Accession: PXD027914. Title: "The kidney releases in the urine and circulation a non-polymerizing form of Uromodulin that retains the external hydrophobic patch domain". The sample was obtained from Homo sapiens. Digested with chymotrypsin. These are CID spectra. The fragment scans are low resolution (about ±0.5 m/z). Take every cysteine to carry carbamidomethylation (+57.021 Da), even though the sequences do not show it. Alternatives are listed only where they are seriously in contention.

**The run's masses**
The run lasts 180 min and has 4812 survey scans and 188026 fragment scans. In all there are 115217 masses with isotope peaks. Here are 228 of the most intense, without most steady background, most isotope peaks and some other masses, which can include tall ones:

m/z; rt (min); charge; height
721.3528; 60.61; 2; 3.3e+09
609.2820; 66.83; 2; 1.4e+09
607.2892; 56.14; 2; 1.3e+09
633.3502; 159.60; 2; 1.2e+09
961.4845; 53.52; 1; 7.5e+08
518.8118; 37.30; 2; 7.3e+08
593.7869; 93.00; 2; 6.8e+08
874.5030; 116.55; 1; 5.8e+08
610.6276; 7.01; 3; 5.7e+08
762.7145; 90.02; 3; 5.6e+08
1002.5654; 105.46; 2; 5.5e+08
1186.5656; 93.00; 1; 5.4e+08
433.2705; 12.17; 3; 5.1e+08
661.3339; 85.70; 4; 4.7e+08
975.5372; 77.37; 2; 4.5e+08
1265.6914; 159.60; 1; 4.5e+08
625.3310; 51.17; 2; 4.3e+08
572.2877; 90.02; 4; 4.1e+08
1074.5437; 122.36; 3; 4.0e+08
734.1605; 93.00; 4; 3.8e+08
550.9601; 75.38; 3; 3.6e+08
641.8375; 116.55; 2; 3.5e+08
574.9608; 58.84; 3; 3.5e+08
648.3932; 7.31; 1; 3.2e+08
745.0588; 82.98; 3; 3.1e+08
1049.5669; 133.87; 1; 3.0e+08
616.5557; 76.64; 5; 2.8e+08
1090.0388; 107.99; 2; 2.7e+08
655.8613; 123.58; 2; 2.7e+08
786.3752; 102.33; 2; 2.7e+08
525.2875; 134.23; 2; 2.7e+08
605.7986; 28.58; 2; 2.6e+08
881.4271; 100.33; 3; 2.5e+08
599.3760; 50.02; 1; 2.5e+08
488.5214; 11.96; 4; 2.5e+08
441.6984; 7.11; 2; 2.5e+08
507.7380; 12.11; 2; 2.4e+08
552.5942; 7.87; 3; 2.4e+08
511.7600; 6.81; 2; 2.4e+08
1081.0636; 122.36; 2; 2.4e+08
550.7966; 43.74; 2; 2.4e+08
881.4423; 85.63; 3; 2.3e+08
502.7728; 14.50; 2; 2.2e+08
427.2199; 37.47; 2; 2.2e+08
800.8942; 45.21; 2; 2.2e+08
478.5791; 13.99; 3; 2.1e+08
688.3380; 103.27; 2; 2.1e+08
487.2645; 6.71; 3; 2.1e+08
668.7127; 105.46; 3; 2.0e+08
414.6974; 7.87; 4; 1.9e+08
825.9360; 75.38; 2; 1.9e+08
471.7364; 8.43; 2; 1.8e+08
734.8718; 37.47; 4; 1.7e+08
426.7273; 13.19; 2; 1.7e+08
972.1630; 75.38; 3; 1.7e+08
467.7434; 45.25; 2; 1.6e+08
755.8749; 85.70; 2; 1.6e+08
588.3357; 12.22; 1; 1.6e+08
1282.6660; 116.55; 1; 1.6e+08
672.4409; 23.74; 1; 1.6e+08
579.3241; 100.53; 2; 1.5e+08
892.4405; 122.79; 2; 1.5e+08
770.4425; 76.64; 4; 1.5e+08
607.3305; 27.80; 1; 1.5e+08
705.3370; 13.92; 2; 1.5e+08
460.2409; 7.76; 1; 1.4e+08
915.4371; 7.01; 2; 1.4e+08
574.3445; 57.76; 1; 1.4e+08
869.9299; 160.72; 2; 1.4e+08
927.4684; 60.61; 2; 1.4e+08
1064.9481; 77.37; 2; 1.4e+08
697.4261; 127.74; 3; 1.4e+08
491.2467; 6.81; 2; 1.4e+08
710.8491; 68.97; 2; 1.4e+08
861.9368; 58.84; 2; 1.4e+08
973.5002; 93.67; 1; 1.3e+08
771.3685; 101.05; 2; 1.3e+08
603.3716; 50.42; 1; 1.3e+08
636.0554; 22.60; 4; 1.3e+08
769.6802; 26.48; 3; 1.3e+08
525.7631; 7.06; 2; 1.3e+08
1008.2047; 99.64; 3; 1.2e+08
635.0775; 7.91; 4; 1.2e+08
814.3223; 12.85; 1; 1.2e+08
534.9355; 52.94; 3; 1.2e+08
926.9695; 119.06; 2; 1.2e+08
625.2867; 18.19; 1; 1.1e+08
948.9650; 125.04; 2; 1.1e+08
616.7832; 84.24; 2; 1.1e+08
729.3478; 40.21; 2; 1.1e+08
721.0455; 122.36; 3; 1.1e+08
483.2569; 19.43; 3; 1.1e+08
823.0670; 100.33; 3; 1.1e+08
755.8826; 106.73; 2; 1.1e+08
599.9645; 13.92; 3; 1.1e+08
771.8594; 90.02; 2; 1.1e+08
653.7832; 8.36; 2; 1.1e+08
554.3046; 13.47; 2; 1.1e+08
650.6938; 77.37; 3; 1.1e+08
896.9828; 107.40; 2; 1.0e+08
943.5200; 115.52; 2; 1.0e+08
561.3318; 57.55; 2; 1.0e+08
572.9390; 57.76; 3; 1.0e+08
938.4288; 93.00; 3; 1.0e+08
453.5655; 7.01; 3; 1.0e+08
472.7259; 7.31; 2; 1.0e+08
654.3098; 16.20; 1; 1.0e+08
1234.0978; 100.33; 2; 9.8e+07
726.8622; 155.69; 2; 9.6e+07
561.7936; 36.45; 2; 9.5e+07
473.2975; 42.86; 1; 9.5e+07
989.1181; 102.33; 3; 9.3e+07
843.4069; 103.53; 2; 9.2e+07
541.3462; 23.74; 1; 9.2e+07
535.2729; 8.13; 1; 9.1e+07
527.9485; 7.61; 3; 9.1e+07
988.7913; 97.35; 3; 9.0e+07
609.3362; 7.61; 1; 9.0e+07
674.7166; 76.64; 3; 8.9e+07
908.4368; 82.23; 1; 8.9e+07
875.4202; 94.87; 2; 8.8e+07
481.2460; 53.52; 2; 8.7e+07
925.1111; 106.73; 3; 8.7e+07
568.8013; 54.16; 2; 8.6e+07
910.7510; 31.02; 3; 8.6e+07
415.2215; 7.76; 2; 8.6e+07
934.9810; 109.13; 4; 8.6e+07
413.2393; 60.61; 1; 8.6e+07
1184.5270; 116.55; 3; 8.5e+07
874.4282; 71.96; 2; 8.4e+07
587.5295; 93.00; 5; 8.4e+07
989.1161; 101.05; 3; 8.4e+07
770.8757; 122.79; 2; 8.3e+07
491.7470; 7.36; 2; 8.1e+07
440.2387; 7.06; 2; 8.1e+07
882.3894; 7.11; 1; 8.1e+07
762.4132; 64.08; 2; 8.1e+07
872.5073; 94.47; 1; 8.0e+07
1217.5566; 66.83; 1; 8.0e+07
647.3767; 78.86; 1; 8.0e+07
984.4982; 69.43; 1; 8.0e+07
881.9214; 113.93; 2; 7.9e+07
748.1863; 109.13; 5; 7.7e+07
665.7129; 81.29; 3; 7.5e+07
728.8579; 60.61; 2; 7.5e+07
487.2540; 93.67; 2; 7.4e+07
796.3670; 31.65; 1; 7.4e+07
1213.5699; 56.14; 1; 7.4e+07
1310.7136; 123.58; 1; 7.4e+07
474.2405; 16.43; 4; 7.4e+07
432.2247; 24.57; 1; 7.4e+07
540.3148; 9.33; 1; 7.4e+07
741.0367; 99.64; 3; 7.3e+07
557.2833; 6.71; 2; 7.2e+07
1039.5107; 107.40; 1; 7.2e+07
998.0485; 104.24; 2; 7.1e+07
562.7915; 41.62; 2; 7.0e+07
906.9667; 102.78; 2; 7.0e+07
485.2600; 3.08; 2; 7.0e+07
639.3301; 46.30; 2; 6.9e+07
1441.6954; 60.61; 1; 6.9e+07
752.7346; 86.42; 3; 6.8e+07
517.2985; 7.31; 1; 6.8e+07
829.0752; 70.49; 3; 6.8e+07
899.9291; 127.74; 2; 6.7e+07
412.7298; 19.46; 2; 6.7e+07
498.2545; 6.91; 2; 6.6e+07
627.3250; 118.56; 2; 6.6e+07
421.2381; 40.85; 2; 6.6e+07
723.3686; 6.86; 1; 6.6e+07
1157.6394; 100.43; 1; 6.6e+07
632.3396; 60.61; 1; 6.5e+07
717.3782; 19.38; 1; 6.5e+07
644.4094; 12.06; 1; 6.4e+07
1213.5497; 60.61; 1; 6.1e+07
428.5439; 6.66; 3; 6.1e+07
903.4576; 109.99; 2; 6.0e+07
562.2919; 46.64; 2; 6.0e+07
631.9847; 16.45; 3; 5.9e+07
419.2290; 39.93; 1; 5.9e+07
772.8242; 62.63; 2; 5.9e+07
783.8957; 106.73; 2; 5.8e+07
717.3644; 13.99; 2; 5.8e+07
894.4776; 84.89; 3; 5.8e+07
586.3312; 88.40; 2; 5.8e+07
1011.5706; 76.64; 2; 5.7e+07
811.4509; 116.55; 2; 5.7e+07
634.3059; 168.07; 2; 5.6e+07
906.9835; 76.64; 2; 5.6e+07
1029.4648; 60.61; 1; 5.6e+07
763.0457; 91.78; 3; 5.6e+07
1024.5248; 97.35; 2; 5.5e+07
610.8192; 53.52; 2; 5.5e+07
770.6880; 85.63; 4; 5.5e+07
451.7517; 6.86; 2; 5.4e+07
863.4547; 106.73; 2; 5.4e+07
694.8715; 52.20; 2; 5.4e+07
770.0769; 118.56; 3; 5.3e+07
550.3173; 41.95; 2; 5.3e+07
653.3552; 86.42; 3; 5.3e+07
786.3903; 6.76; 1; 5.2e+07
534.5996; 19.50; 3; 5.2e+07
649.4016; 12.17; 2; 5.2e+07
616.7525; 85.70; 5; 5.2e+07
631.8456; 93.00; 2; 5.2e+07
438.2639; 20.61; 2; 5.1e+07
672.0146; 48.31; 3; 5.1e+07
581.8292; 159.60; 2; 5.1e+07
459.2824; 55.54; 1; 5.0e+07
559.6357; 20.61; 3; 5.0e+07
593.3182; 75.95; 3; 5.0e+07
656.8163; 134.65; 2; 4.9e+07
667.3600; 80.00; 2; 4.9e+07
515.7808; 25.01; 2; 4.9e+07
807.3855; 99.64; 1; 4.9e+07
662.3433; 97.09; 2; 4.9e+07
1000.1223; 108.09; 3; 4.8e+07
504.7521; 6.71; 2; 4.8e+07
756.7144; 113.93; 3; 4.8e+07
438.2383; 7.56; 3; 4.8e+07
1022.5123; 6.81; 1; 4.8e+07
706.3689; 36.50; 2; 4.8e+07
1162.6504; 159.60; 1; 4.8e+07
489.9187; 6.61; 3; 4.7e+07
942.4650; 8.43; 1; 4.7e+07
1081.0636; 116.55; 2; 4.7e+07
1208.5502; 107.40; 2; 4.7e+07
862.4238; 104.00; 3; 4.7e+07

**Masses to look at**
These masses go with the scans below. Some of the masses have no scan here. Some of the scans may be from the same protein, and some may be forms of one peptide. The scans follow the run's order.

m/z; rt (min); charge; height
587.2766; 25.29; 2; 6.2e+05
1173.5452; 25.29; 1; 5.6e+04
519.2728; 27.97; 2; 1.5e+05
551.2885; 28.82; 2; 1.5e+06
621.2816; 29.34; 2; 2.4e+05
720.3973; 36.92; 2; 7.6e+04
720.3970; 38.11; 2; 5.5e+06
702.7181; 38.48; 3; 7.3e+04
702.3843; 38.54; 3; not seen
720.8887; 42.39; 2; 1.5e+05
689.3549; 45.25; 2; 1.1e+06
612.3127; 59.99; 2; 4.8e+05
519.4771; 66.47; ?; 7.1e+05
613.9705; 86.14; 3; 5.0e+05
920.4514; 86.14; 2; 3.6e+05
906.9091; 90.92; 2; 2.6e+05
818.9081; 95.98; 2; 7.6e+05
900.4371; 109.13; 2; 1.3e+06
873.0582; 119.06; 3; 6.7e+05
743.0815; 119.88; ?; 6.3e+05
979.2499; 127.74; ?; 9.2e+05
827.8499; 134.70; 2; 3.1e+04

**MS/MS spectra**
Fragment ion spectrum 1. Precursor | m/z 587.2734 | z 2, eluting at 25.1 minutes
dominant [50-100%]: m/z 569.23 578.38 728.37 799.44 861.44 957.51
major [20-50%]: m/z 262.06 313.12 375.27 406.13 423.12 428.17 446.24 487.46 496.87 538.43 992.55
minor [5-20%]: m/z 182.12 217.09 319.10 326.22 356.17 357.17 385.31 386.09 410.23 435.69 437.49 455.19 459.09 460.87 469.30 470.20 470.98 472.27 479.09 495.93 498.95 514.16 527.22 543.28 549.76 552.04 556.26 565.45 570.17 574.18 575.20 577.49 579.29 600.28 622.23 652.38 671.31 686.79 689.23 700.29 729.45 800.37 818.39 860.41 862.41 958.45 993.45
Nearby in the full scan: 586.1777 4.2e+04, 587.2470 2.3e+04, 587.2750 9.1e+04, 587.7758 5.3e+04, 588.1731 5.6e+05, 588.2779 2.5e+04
Call: SEGTAGDSLSLH
Posterior probability: 0.99
Next best: none close
Annotated peaks: y3 at 356.17, y4 at 469.30, y5 at 556.26, y6 at 671.31, y7 at 728.37, y8 at 799.44, y10 at 957.51, b2 at 217.09, b4 at 375.27, b5 at 446.24, b9 at 818.39, b5-H2O at 428.17, b7-H2O at 600.28, precursor-H2O^2 at 578.38, y7 iso1 at 729.45, y10 iso1 at 958.45

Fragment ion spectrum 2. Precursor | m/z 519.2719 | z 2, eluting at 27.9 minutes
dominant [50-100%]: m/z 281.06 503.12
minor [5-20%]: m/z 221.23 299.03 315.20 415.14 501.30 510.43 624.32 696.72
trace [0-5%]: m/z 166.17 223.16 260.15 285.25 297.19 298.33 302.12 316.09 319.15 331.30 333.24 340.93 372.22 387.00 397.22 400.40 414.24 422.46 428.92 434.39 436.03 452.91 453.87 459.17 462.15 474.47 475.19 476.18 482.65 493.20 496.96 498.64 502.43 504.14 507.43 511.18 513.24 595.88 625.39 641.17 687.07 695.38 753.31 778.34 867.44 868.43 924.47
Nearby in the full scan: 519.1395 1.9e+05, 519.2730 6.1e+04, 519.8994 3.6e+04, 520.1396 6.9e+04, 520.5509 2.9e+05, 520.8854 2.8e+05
Call: LGNENLHQL
Posterior probability: 0.90
Next best: none close
Annotated peaks: y7^2 at 434.39, b4 at 414.24, y4-NH3 at 493.20, b5-NH3 at 511.18

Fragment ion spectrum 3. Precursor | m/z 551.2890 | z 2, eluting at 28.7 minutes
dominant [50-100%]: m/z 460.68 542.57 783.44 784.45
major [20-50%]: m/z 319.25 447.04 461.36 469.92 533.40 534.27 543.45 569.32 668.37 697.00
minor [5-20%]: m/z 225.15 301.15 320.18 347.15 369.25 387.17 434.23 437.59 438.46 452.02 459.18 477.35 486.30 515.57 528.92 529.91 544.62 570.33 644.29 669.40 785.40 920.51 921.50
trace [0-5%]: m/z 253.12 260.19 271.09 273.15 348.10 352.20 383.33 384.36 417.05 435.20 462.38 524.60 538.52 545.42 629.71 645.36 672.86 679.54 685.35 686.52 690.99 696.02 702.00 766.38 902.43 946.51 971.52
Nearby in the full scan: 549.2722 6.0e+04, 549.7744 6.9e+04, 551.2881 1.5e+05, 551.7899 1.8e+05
Call: RLLGEVDHY
Posterior probability: 0.99
Next best: none close
Annotated peaks: y2 at 319.25, y3 at 434.23, y4 at 533.40, b3 at 383.33, b5 at 569.32, b6 at 668.37, b7 at 783.44, b8 at 920.51, b8^2 at 460.68, y2-H2O at 301.15, y5-H2O at 644.29, b2-NH3 at 253.12, b7-NH3 at 766.38, b8-H2O at 902.43, precursor-H2O^2 at 542.57, y3 iso1 at 435.20, b5 iso1 at 570.33, y5-H2O iso1 at 645.36, b6 iso1 at 669.40

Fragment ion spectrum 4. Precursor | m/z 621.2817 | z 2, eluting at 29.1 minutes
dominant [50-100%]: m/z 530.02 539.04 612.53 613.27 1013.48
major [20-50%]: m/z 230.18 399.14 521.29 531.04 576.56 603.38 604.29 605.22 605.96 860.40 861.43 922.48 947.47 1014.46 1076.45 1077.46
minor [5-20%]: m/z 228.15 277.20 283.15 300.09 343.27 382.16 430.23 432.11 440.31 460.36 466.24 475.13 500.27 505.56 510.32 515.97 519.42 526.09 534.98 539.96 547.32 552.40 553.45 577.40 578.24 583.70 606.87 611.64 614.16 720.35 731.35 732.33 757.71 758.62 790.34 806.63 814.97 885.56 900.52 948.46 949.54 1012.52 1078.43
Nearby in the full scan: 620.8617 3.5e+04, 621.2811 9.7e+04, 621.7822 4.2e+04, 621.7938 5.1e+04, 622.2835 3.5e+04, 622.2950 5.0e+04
Call: RAGFGNQESEF
Posterior probability: 0.99
Next best: none close
Annotated peaks: y3 at 382.16, y9 at 1014.46, b2 at 228.15, b6 at 603.38, b7 at 731.35, b8 at 860.40, b8^2 at 430.23, b9 at 947.47, b10 at 1076.45, b10^2 at 539.04, precursor-H2O^2 at 612.53, b8 iso1 at 861.43

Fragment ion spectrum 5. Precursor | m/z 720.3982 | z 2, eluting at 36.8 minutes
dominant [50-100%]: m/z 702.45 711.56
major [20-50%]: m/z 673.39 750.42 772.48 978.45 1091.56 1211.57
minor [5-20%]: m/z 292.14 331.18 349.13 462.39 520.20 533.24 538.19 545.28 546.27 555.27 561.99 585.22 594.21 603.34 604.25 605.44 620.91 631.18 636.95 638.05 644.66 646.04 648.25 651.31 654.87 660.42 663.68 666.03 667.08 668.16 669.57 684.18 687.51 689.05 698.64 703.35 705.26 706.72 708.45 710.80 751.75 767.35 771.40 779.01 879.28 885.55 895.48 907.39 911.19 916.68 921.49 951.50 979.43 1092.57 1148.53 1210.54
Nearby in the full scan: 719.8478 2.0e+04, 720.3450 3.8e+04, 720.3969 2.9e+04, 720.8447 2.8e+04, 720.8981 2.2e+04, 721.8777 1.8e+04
Call: QQSGPGLVKPSQTL
Posterior probability: 0.99
Next best: none close
Annotated peaks: y5 at 545.28, y6 at 673.39, y7 at 772.48, y8 at 885.55, b6 at 555.27, b7 at 668.16, b8 at 767.35, b9 at 895.48, b13^2 at 654.87, b6-NH3 at 538.19, b7-NH3 at 651.31, b8-NH3 at 750.42, precursor-H2O^2 at 711.56, y5 iso1 at 546.27

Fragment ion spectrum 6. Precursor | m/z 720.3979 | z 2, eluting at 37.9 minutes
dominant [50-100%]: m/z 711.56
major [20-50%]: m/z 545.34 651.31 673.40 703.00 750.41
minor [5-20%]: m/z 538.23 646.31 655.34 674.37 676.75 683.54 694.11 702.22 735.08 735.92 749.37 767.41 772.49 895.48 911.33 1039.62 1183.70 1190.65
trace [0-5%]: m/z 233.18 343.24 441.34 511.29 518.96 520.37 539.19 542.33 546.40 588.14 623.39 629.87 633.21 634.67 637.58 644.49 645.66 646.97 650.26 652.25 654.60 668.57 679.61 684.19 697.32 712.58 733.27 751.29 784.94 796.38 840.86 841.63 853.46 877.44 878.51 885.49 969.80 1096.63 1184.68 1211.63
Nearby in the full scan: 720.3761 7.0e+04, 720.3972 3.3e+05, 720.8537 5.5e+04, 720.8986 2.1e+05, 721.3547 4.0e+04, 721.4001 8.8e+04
Same precursor as scan 5. The peaks in common include that scan's b8, b9, y5, y6, y7 and y8.
Call: QQSGPGLVKPSQTL
Posterior probability: 0.99
Next best: none close
Annotated peaks: y2 at 233.18, y5 at 545.34, y6 at 673.40, y7 at 772.49, y8 at 885.49, y10 at 1039.62, y10^2 at 520.37, y11 at 1096.63, y12 at 1183.70, b8 at 767.41, b9 at 895.48, y3-H2O at 343.24, y6-H2O at 655.34, b6-NH3 at 538.23, b7-H2O at 650.26, b7-NH3 at 651.31, b8-H2O at 749.37, b8-NH3 at 750.41, b9-H2O at 877.44, b12-NH3 at 1190.65, precursor-H2O^2 at 711.56, b6-NH3 iso1 at 539.19, y5 iso1 at 546.40, b7-NH3 iso1 at 652.25, y6 iso1 at 674.37, b8-NH3 iso1 at 751.29, y12 iso1 at 1184.68

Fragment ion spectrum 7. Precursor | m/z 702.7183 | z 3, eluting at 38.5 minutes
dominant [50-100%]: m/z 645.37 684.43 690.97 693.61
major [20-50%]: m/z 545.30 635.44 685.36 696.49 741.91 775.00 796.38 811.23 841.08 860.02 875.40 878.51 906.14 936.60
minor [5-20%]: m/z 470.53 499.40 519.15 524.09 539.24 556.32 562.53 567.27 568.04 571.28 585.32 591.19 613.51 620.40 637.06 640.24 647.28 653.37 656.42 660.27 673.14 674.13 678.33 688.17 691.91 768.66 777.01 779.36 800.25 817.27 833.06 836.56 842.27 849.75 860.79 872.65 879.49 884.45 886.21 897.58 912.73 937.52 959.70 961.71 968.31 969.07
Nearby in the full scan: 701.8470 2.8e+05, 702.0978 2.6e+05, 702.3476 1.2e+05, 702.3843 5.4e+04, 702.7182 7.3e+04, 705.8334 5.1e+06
Call: AVSVKSRITINPDTSKNQF at M+1
Posterior probability: 0.95
Next best: none close
Annotated peaks: y8 at 936.60, y17^2 at 968.31, b11^2 at 585.32, b14^2 at 741.91, b16^2 at 849.75, y8 iso1 at 937.52

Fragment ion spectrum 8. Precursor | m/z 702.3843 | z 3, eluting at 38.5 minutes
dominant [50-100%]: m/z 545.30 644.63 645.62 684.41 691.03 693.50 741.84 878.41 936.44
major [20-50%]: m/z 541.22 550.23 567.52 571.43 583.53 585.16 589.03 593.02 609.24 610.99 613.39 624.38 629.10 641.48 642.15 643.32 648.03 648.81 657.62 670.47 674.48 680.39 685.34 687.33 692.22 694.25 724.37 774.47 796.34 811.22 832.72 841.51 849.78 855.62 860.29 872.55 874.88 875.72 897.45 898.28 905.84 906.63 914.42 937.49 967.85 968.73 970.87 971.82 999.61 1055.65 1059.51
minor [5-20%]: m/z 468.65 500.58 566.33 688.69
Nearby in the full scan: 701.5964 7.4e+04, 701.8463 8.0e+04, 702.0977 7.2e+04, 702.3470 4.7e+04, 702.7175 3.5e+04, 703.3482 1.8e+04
Call: AVSVKSRITINPDTSKNQF
Posterior probability: 0.99
Next best: none close
Annotated peaks: y6 at 724.37, y8 at 936.44, y14^2 at 811.22, y15^2 at 874.88, b8 at 841.51, b10 at 1055.65, b14^2 at 741.84, b16^2 at 849.78, b17^2 at 906.63, b18^2 at 970.87, y8 iso1 at 937.49

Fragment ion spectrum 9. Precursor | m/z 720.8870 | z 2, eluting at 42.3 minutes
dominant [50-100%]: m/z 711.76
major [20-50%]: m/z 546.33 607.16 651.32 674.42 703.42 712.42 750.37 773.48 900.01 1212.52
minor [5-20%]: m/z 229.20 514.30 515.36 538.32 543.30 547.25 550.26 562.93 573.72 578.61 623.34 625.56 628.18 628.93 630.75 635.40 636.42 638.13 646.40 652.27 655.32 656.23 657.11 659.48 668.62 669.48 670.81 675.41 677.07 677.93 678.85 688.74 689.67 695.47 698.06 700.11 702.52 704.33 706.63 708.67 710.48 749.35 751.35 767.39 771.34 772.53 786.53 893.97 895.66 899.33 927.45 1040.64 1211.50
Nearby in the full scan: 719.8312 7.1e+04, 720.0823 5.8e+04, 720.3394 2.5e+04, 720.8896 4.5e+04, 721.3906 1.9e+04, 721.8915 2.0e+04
Compared with scan 5, this peptide measures about 0.98 Da heavier. The peaks in common include scan 5's b7, b8 and b9.
Call: QQSGPGLVKPSQ[+0.9840]TL
Posterior probability: 0.85
Next best: none close
Annotated peaks: y5 at 546.33, y6 at 674.42, y7 at 773.48, y10 at 1040.64, y13^2 at 657.11, b7 at 668.62, b8 at 767.39, b9 at 895.66, b6-NH3 at 538.32, b7-NH3 at 651.32, b8-H2O at 749.35, b8-NH3 at 750.37, a2 at 229.20, precursor-H2O^2 at 711.76, y5 iso1 at 547.25, b7-NH3 iso1 at 652.27, y6 iso1 at 675.41, b8-NH3 iso1 at 751.35

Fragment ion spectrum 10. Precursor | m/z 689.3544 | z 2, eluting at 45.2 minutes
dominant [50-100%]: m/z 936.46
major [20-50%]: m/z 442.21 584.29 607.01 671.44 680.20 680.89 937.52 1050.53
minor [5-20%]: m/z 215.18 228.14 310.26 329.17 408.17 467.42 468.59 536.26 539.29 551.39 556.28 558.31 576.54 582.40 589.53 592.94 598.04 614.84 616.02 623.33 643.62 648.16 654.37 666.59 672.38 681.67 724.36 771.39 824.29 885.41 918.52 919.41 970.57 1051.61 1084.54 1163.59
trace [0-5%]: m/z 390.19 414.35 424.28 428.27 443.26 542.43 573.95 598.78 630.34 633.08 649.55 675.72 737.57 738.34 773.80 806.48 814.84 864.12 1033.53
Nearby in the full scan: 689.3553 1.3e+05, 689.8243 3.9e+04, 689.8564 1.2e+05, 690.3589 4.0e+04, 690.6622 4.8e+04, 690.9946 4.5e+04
Against scan 8, the neutral mass is about 727.44 Da lighter. The peaks in common include scan 8's y6 and y8. Moved by the same mass, divided by the ion's charge: scan 8's b18^2 to 607.01 (b11^2 here).
Call: ITINPDTSKNQF
Posterior probability: 0.99
Next best: none close
Annotated peaks: y3 at 408.17, y4 at 536.26, y5 at 623.33, y6 at 724.36, y8 at 936.46, y9 at 1050.53, y10 at 1163.59, y10^2 at 582.40, b2 at 215.18, b4 at 442.21, b5 at 539.29, b6 at 654.37, b9 at 970.57, b10 at 1084.54, b11^2 at 607.01, y3-H2O at 390.19, y8-H2O at 918.52, y8-NH3 at 919.41, y9-NH3 at 1033.53, b3-H2O at 310.26, b4-H2O at 424.28, a4 at 414.35, precursor-H2O^2 at 680.20, b4 iso1 at 443.26, y8 iso1 at 937.52, y9 iso1 at 1051.61

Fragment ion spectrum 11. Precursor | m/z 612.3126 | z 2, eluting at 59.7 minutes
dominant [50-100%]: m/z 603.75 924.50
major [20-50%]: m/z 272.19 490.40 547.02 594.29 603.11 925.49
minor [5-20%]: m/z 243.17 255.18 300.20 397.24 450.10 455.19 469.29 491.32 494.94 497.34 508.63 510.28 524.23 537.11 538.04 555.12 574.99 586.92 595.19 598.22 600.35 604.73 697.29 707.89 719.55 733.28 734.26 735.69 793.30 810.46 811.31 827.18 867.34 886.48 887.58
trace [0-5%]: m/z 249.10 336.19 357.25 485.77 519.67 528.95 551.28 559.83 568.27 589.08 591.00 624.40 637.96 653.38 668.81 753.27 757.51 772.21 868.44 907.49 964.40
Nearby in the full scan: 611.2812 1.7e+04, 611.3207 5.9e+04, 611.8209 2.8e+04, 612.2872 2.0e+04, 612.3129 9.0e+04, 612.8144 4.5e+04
Call: WLGNENLHQL
Posterior probability: 0.99
Next best: none close
Annotated peaks: y3 at 397.24, y4 at 510.28, y5 at 624.40, y7 at 867.34, y8 at 924.50, b2 at 300.20, b3 at 357.25, b5 at 600.35, b8 at 964.40, b9^2 at 547.02, y2-NH3 at 243.17, y8-NH3 at 907.49, b6-NH3 at 697.29, b7-NH3 at 810.46, a2 at 272.19, precursor-H2O^2 at 603.75, b7-NH3 iso1 at 811.31, y8 iso1 at 925.49

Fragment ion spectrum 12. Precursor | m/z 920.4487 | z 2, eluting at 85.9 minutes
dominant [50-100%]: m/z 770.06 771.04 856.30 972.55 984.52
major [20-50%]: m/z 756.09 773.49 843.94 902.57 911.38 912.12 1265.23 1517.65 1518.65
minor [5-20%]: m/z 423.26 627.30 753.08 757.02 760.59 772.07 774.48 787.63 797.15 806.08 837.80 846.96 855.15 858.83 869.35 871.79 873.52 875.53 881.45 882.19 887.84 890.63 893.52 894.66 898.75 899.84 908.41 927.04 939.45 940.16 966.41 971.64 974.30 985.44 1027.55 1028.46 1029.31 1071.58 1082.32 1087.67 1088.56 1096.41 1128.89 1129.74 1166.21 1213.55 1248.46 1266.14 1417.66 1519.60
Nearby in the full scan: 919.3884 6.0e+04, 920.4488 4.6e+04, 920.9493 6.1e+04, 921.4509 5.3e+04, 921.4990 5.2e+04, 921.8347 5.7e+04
Call: ELRVELEDFNGN[+0.9840]RTF
Posterior probability: 0.75
Next best: ELRVELEDFN[+0.9840]GNRTF [0.05]
Localization is not certain.
Annotated peaks (top candidate): y3 at 423.26, y7 at 856.30, y8 at 971.64, y10 at 1213.55, b5 at 627.30, b7 at 869.35, b8 at 984.52, b12 at 1417.66, b13^2 at 787.63, y9-H2O at 1082.32, b8-H2O at 966.41, precursor-H2O^2 at 911.38, b8 iso1 at 985.44

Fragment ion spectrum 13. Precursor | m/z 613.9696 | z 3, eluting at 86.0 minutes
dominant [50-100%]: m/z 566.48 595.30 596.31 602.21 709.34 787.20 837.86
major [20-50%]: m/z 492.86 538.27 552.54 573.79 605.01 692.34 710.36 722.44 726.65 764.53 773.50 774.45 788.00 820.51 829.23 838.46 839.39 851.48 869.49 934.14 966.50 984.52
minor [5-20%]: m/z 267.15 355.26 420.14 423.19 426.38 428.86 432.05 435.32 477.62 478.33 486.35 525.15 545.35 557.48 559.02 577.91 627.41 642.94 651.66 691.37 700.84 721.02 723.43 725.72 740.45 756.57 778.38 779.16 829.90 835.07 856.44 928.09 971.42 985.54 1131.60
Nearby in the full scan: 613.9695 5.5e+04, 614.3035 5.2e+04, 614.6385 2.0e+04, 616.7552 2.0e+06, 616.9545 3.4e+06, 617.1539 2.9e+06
Call: ELRVELEDFNGN[+0.9840]RTF
Posterior probability: 0.98
Next best: none close
Annotated peaks: y2 at 267.15, y3 at 423.19, y4 at 538.27, y5 at 595.30, y6 at 709.34, y6^2 at 355.26, y7 at 856.44, y7^2 at 428.86, y8 at 971.42, y8^2 at 486.35, b5 at 627.41, b6 at 740.45, b7 at 869.49, b7^2 at 435.32, b8 at 984.52, b8^2 at 492.86, b9 at 1131.60, b9^2 at 566.48, b13^2 at 787.20, b14^2 at 837.86, y6-H2O at 691.37, y6-NH3 at 692.34, b6-H2O at 722.44, b7-H2O at 851.48, b7-H2O^2 at 426.38, b8-H2O at 966.50, b9-H2O^2 at 557.48, b11-H2O^2 at 642.94, b13-H2O^2 at 778.38, y5 iso1 at 596.31, y6 iso1 at 710.36, b8 iso1 at 985.54

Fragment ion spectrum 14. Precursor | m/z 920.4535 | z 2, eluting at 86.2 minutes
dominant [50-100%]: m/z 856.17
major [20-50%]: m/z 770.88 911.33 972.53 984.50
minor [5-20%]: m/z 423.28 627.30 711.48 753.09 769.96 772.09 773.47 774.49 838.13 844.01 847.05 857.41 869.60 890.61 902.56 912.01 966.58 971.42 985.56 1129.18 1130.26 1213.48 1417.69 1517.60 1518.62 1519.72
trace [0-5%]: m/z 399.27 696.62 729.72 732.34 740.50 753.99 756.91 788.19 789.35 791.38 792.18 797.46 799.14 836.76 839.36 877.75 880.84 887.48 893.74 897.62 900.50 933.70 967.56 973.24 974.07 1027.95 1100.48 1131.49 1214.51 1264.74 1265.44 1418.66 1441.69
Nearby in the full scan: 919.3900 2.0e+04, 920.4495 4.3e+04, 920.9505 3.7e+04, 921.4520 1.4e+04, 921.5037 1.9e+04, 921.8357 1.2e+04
Same neutral mass as scan 13, in a different charge state and at about the same time. Recurring here: that scan's b5, b6, b7, b8, b14^2, y3 and y8.
Call: ELRVELEDFNGN[+0.9840]RTF
Posterior probability: 0.85
Next best: none close
Annotated peaks: y3 at 423.28, y8 at 971.42, y9 at 1100.48, y10 at 1213.48, y12 at 1441.69, y14^2 at 856.17, b3 at 399.27, b5 at 627.30, b6 at 740.50, b7 at 869.60, b8 at 984.50, b12 at 1417.69, b14^2 at 838.13, y14-H2O^2 at 847.05, b8-H2O at 966.58, precursor-H2O^2 at 911.33, b8 iso1 at 985.56, y10 iso1 at 1214.51, b12 iso1 at 1418.66

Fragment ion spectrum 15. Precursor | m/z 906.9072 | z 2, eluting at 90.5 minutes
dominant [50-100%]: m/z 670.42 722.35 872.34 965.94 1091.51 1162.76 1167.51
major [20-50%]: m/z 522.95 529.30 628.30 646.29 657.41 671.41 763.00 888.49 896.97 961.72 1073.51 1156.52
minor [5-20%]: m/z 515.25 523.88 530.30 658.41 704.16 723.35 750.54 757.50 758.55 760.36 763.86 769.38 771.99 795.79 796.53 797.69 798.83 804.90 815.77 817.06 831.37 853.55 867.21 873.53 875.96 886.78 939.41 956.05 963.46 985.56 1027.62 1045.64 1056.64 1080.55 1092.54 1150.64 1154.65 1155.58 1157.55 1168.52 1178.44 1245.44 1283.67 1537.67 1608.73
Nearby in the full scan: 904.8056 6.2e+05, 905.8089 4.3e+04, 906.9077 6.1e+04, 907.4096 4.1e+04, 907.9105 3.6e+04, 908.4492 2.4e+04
Call: SLTCAISGDSVSSNSAAW
Posterior probability: 0.90
Next best: none close
Annotated peaks: y7 at 722.35, y11 at 1080.55, y12 at 1167.51, b6 at 646.29, b11 at 1091.51, b12 at 1178.44, b16 at 1537.67, b17 at 1608.73, b5-H2O at 515.25, b6-H2O at 628.30, b11-H2O at 1073.51, y7 iso1 at 723.35, b11 iso1 at 1092.54, y12 iso1 at 1168.52

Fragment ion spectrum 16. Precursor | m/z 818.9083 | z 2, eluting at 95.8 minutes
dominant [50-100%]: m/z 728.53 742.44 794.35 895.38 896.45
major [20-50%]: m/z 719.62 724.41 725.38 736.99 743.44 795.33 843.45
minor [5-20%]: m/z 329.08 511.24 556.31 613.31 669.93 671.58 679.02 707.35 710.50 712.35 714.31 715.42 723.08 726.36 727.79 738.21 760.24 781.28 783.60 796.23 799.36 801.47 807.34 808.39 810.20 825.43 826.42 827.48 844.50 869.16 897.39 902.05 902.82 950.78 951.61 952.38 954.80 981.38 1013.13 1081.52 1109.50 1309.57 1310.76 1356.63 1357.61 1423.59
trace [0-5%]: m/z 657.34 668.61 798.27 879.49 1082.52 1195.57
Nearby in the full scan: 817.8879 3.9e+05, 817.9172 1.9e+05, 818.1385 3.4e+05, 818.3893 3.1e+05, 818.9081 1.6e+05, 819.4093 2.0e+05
Call: SLQLNSVTPEDTAVY
Posterior probability: 0.90
Next best: none close
Annotated peaks: y7 at 794.35, y8 at 895.38, y10 at 1081.52, y11 at 1195.57, b3 at 329.08, b5 at 556.31, b7 at 742.44, b8 at 843.45, b13 at 1356.63, b7-H2O at 724.41, b7-NH3 at 725.38, b8-H2O at 825.43, b8-NH3 at 826.42, precursor-H2O^2 at 810.20, b7-NH3 iso1 at 726.36, b7 iso1 at 743.44, y7 iso1 at 795.33, b8-NH3 iso1 at 827.48, b8 iso1 at 844.50, y8 iso1 at 896.45, y10 iso1 at 1082.52, b13 iso1 at 1357.61

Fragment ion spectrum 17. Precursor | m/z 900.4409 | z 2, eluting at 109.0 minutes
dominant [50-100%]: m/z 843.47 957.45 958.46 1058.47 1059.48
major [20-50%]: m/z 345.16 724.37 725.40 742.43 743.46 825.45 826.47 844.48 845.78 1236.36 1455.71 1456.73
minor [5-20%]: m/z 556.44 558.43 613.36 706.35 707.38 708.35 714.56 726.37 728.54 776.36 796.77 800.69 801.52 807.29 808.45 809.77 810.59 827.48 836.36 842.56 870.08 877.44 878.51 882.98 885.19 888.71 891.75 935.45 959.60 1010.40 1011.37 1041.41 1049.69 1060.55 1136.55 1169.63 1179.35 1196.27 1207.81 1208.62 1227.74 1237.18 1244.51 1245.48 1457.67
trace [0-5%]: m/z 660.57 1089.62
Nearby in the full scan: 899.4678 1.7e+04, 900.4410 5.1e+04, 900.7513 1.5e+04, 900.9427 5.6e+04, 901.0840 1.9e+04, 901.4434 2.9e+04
Against scan 16, the neutral mass is about 163.07 Da heavier. The peaks in common include scan 16's b5, b7 and b8. Shifted by that mass: scan 16's y7 to 957.45 (y8 here), y8 to 1058.47 (y9 here), y10 to 1244.51 (y11 here).
Call: SLQLNSVTPEDTAVYY
Posterior probability: 0.90
Next best: none close
Annotated peaks: y2 at 345.16, y8 at 957.45, y9 at 1058.47, y11 at 1244.51, b5 at 556.44, b7 at 742.43, b8 at 843.47, b14 at 1455.71, b7-H2O at 724.37, b7-NH3 at 725.40, b8-H2O at 825.45, b8-NH3 at 826.47, a7 at 714.56, b7-NH3 iso1 at 726.37, b7 iso1 at 743.46, b8-NH3 iso1 at 827.48, b8 iso1 at 844.48, y8 iso1 at 958.46, y9 iso1 at 1059.48, b14 iso1 at 1456.73

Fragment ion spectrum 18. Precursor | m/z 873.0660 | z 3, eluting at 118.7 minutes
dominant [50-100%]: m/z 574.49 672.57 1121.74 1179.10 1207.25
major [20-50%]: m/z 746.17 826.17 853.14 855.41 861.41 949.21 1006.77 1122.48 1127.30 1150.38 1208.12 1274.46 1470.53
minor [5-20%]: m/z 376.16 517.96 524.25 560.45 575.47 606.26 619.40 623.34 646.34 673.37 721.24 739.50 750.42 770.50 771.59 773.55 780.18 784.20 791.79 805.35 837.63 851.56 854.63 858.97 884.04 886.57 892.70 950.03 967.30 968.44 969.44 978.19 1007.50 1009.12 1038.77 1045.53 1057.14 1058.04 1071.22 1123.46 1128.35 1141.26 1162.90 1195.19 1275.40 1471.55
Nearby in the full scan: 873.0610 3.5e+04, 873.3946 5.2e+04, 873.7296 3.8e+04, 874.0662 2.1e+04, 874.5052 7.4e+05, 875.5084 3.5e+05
Call: HLCLPEGRALPVFCDMDTEGGGW
Posterior probability: 0.90
Next best: none close
Annotated peaks: y4 at 376.16, y6 at 606.26, y7 at 721.24, y9 at 967.30, y10 at 1127.30, y11 at 1274.46, y13 at 1470.53, b4 at 524.25, b6 at 750.42, b9^2 at 517.96, b10^2 at 574.49, b12^2 at 672.57, b13^2 at 746.17, b14^2 at 826.17, b16^2 at 949.21, b17^2 at 1006.77, b18^2 at 1057.14, b19^2 at 1121.74, b20^2 at 1150.38, b22^2 at 1207.25, b22^3 at 805.35, b20-H2O^2 at 1141.26, y10 iso1 at 1128.35, y11 iso1 at 1275.40, y13 iso1 at 1471.55

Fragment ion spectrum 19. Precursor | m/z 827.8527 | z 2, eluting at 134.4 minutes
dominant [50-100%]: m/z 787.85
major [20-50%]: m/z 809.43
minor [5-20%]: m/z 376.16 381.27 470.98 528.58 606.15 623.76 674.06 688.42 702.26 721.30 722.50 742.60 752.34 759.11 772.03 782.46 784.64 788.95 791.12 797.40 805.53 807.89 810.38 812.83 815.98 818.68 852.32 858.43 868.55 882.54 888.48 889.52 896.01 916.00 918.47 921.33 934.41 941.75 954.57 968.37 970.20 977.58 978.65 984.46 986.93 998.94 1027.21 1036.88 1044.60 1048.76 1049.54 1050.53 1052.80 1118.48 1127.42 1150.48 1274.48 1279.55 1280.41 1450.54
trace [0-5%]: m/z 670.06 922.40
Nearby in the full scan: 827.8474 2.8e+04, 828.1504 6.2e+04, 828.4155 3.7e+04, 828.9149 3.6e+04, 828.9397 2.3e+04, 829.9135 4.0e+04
Compared with scan 18, this peptide measures about 962.49 Da lighter. Recurring here: that scan's y4, y6, y7, y10 and y11.
Call: ALPVFCDMDTEGGGW
Posterior probability: 0.90
Next best: none close
Annotated peaks: y4 at 376.16, y6 at 606.15, y7 at 721.30, y8 at 852.32, y10 at 1127.42, y11 at 1274.48, b4 at 381.27, b6 at 688.42, b8 at 934.41, b9 at 1049.54, b10 at 1150.48, b11 at 1279.55, b14 at 1450.54, precursor-H2O^2 at 818.68, y7 iso1 at 722.50, b9 iso1 at 1050.53, b11 iso1 at 1280.41

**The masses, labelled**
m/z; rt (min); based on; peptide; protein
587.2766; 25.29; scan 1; SEGTAGDSLSLH; FCN3
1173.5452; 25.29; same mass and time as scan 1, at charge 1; SEGTAGDSLSLH; FCN3
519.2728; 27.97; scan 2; LGNENLHQL; FCN3
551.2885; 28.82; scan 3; RLLGEVDHY; FCN3
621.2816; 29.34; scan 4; RAGFGNQESEF; FCN3
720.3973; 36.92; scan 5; QQSGPGLVKPSQTL; IGHV6-1
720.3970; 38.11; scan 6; QQSGPGLVKPSQTL; IGHV6-1
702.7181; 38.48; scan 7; AVSVKSRITINPDTSKNQF at M+1; IGHV6-1
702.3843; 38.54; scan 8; AVSVKSRITINPDTSKNQF; IGHV6-1
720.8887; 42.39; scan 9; QQSGPGLVKPSQ[+0.9840]TL; IGHV6-1
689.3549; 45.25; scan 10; ITINPDTSKNQF; IGHV6-1
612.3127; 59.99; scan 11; WLGNENLHQL; FCN3
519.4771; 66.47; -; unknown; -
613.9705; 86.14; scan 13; ELRVELEDFNGN[+0.9840]RTF; FCN3
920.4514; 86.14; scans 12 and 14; ELRVELEDFNGN[+0.9840]RTF; FCN3
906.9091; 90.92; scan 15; SLTCAISGDSVSSNSAAW; IGHV6-1
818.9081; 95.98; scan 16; SLQLNSVTPEDTAVY; IGHV6-1
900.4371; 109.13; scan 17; SLQLNSVTPEDTAVYY; IGHV6-1
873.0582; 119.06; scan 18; HLCLPEGRALPVFCDMDTEGGGW; FCN3
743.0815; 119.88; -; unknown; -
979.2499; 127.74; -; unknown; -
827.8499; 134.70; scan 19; ALPVFCDMDTEGGGW; FCN3

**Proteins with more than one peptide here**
- Scans 1, 2, 3, 4, 11, 12, 13, 14, 18 and 19: 8 peptides of Ficolin-3 (FCN3, O75636). These scans cover residues 108-130, 151-171, 178-192, 199-207 and 215-226 of its 299 residues.
- Scans 5, 6, 7, 8, 9, 10, 15, 16 and 17: 6 peptides of Immunoglobulin heavy variable 6-1 (IGHV6-1, A0A0B4J1U7). These scans cover residues 25-56 and 84-118 of its 121 residues.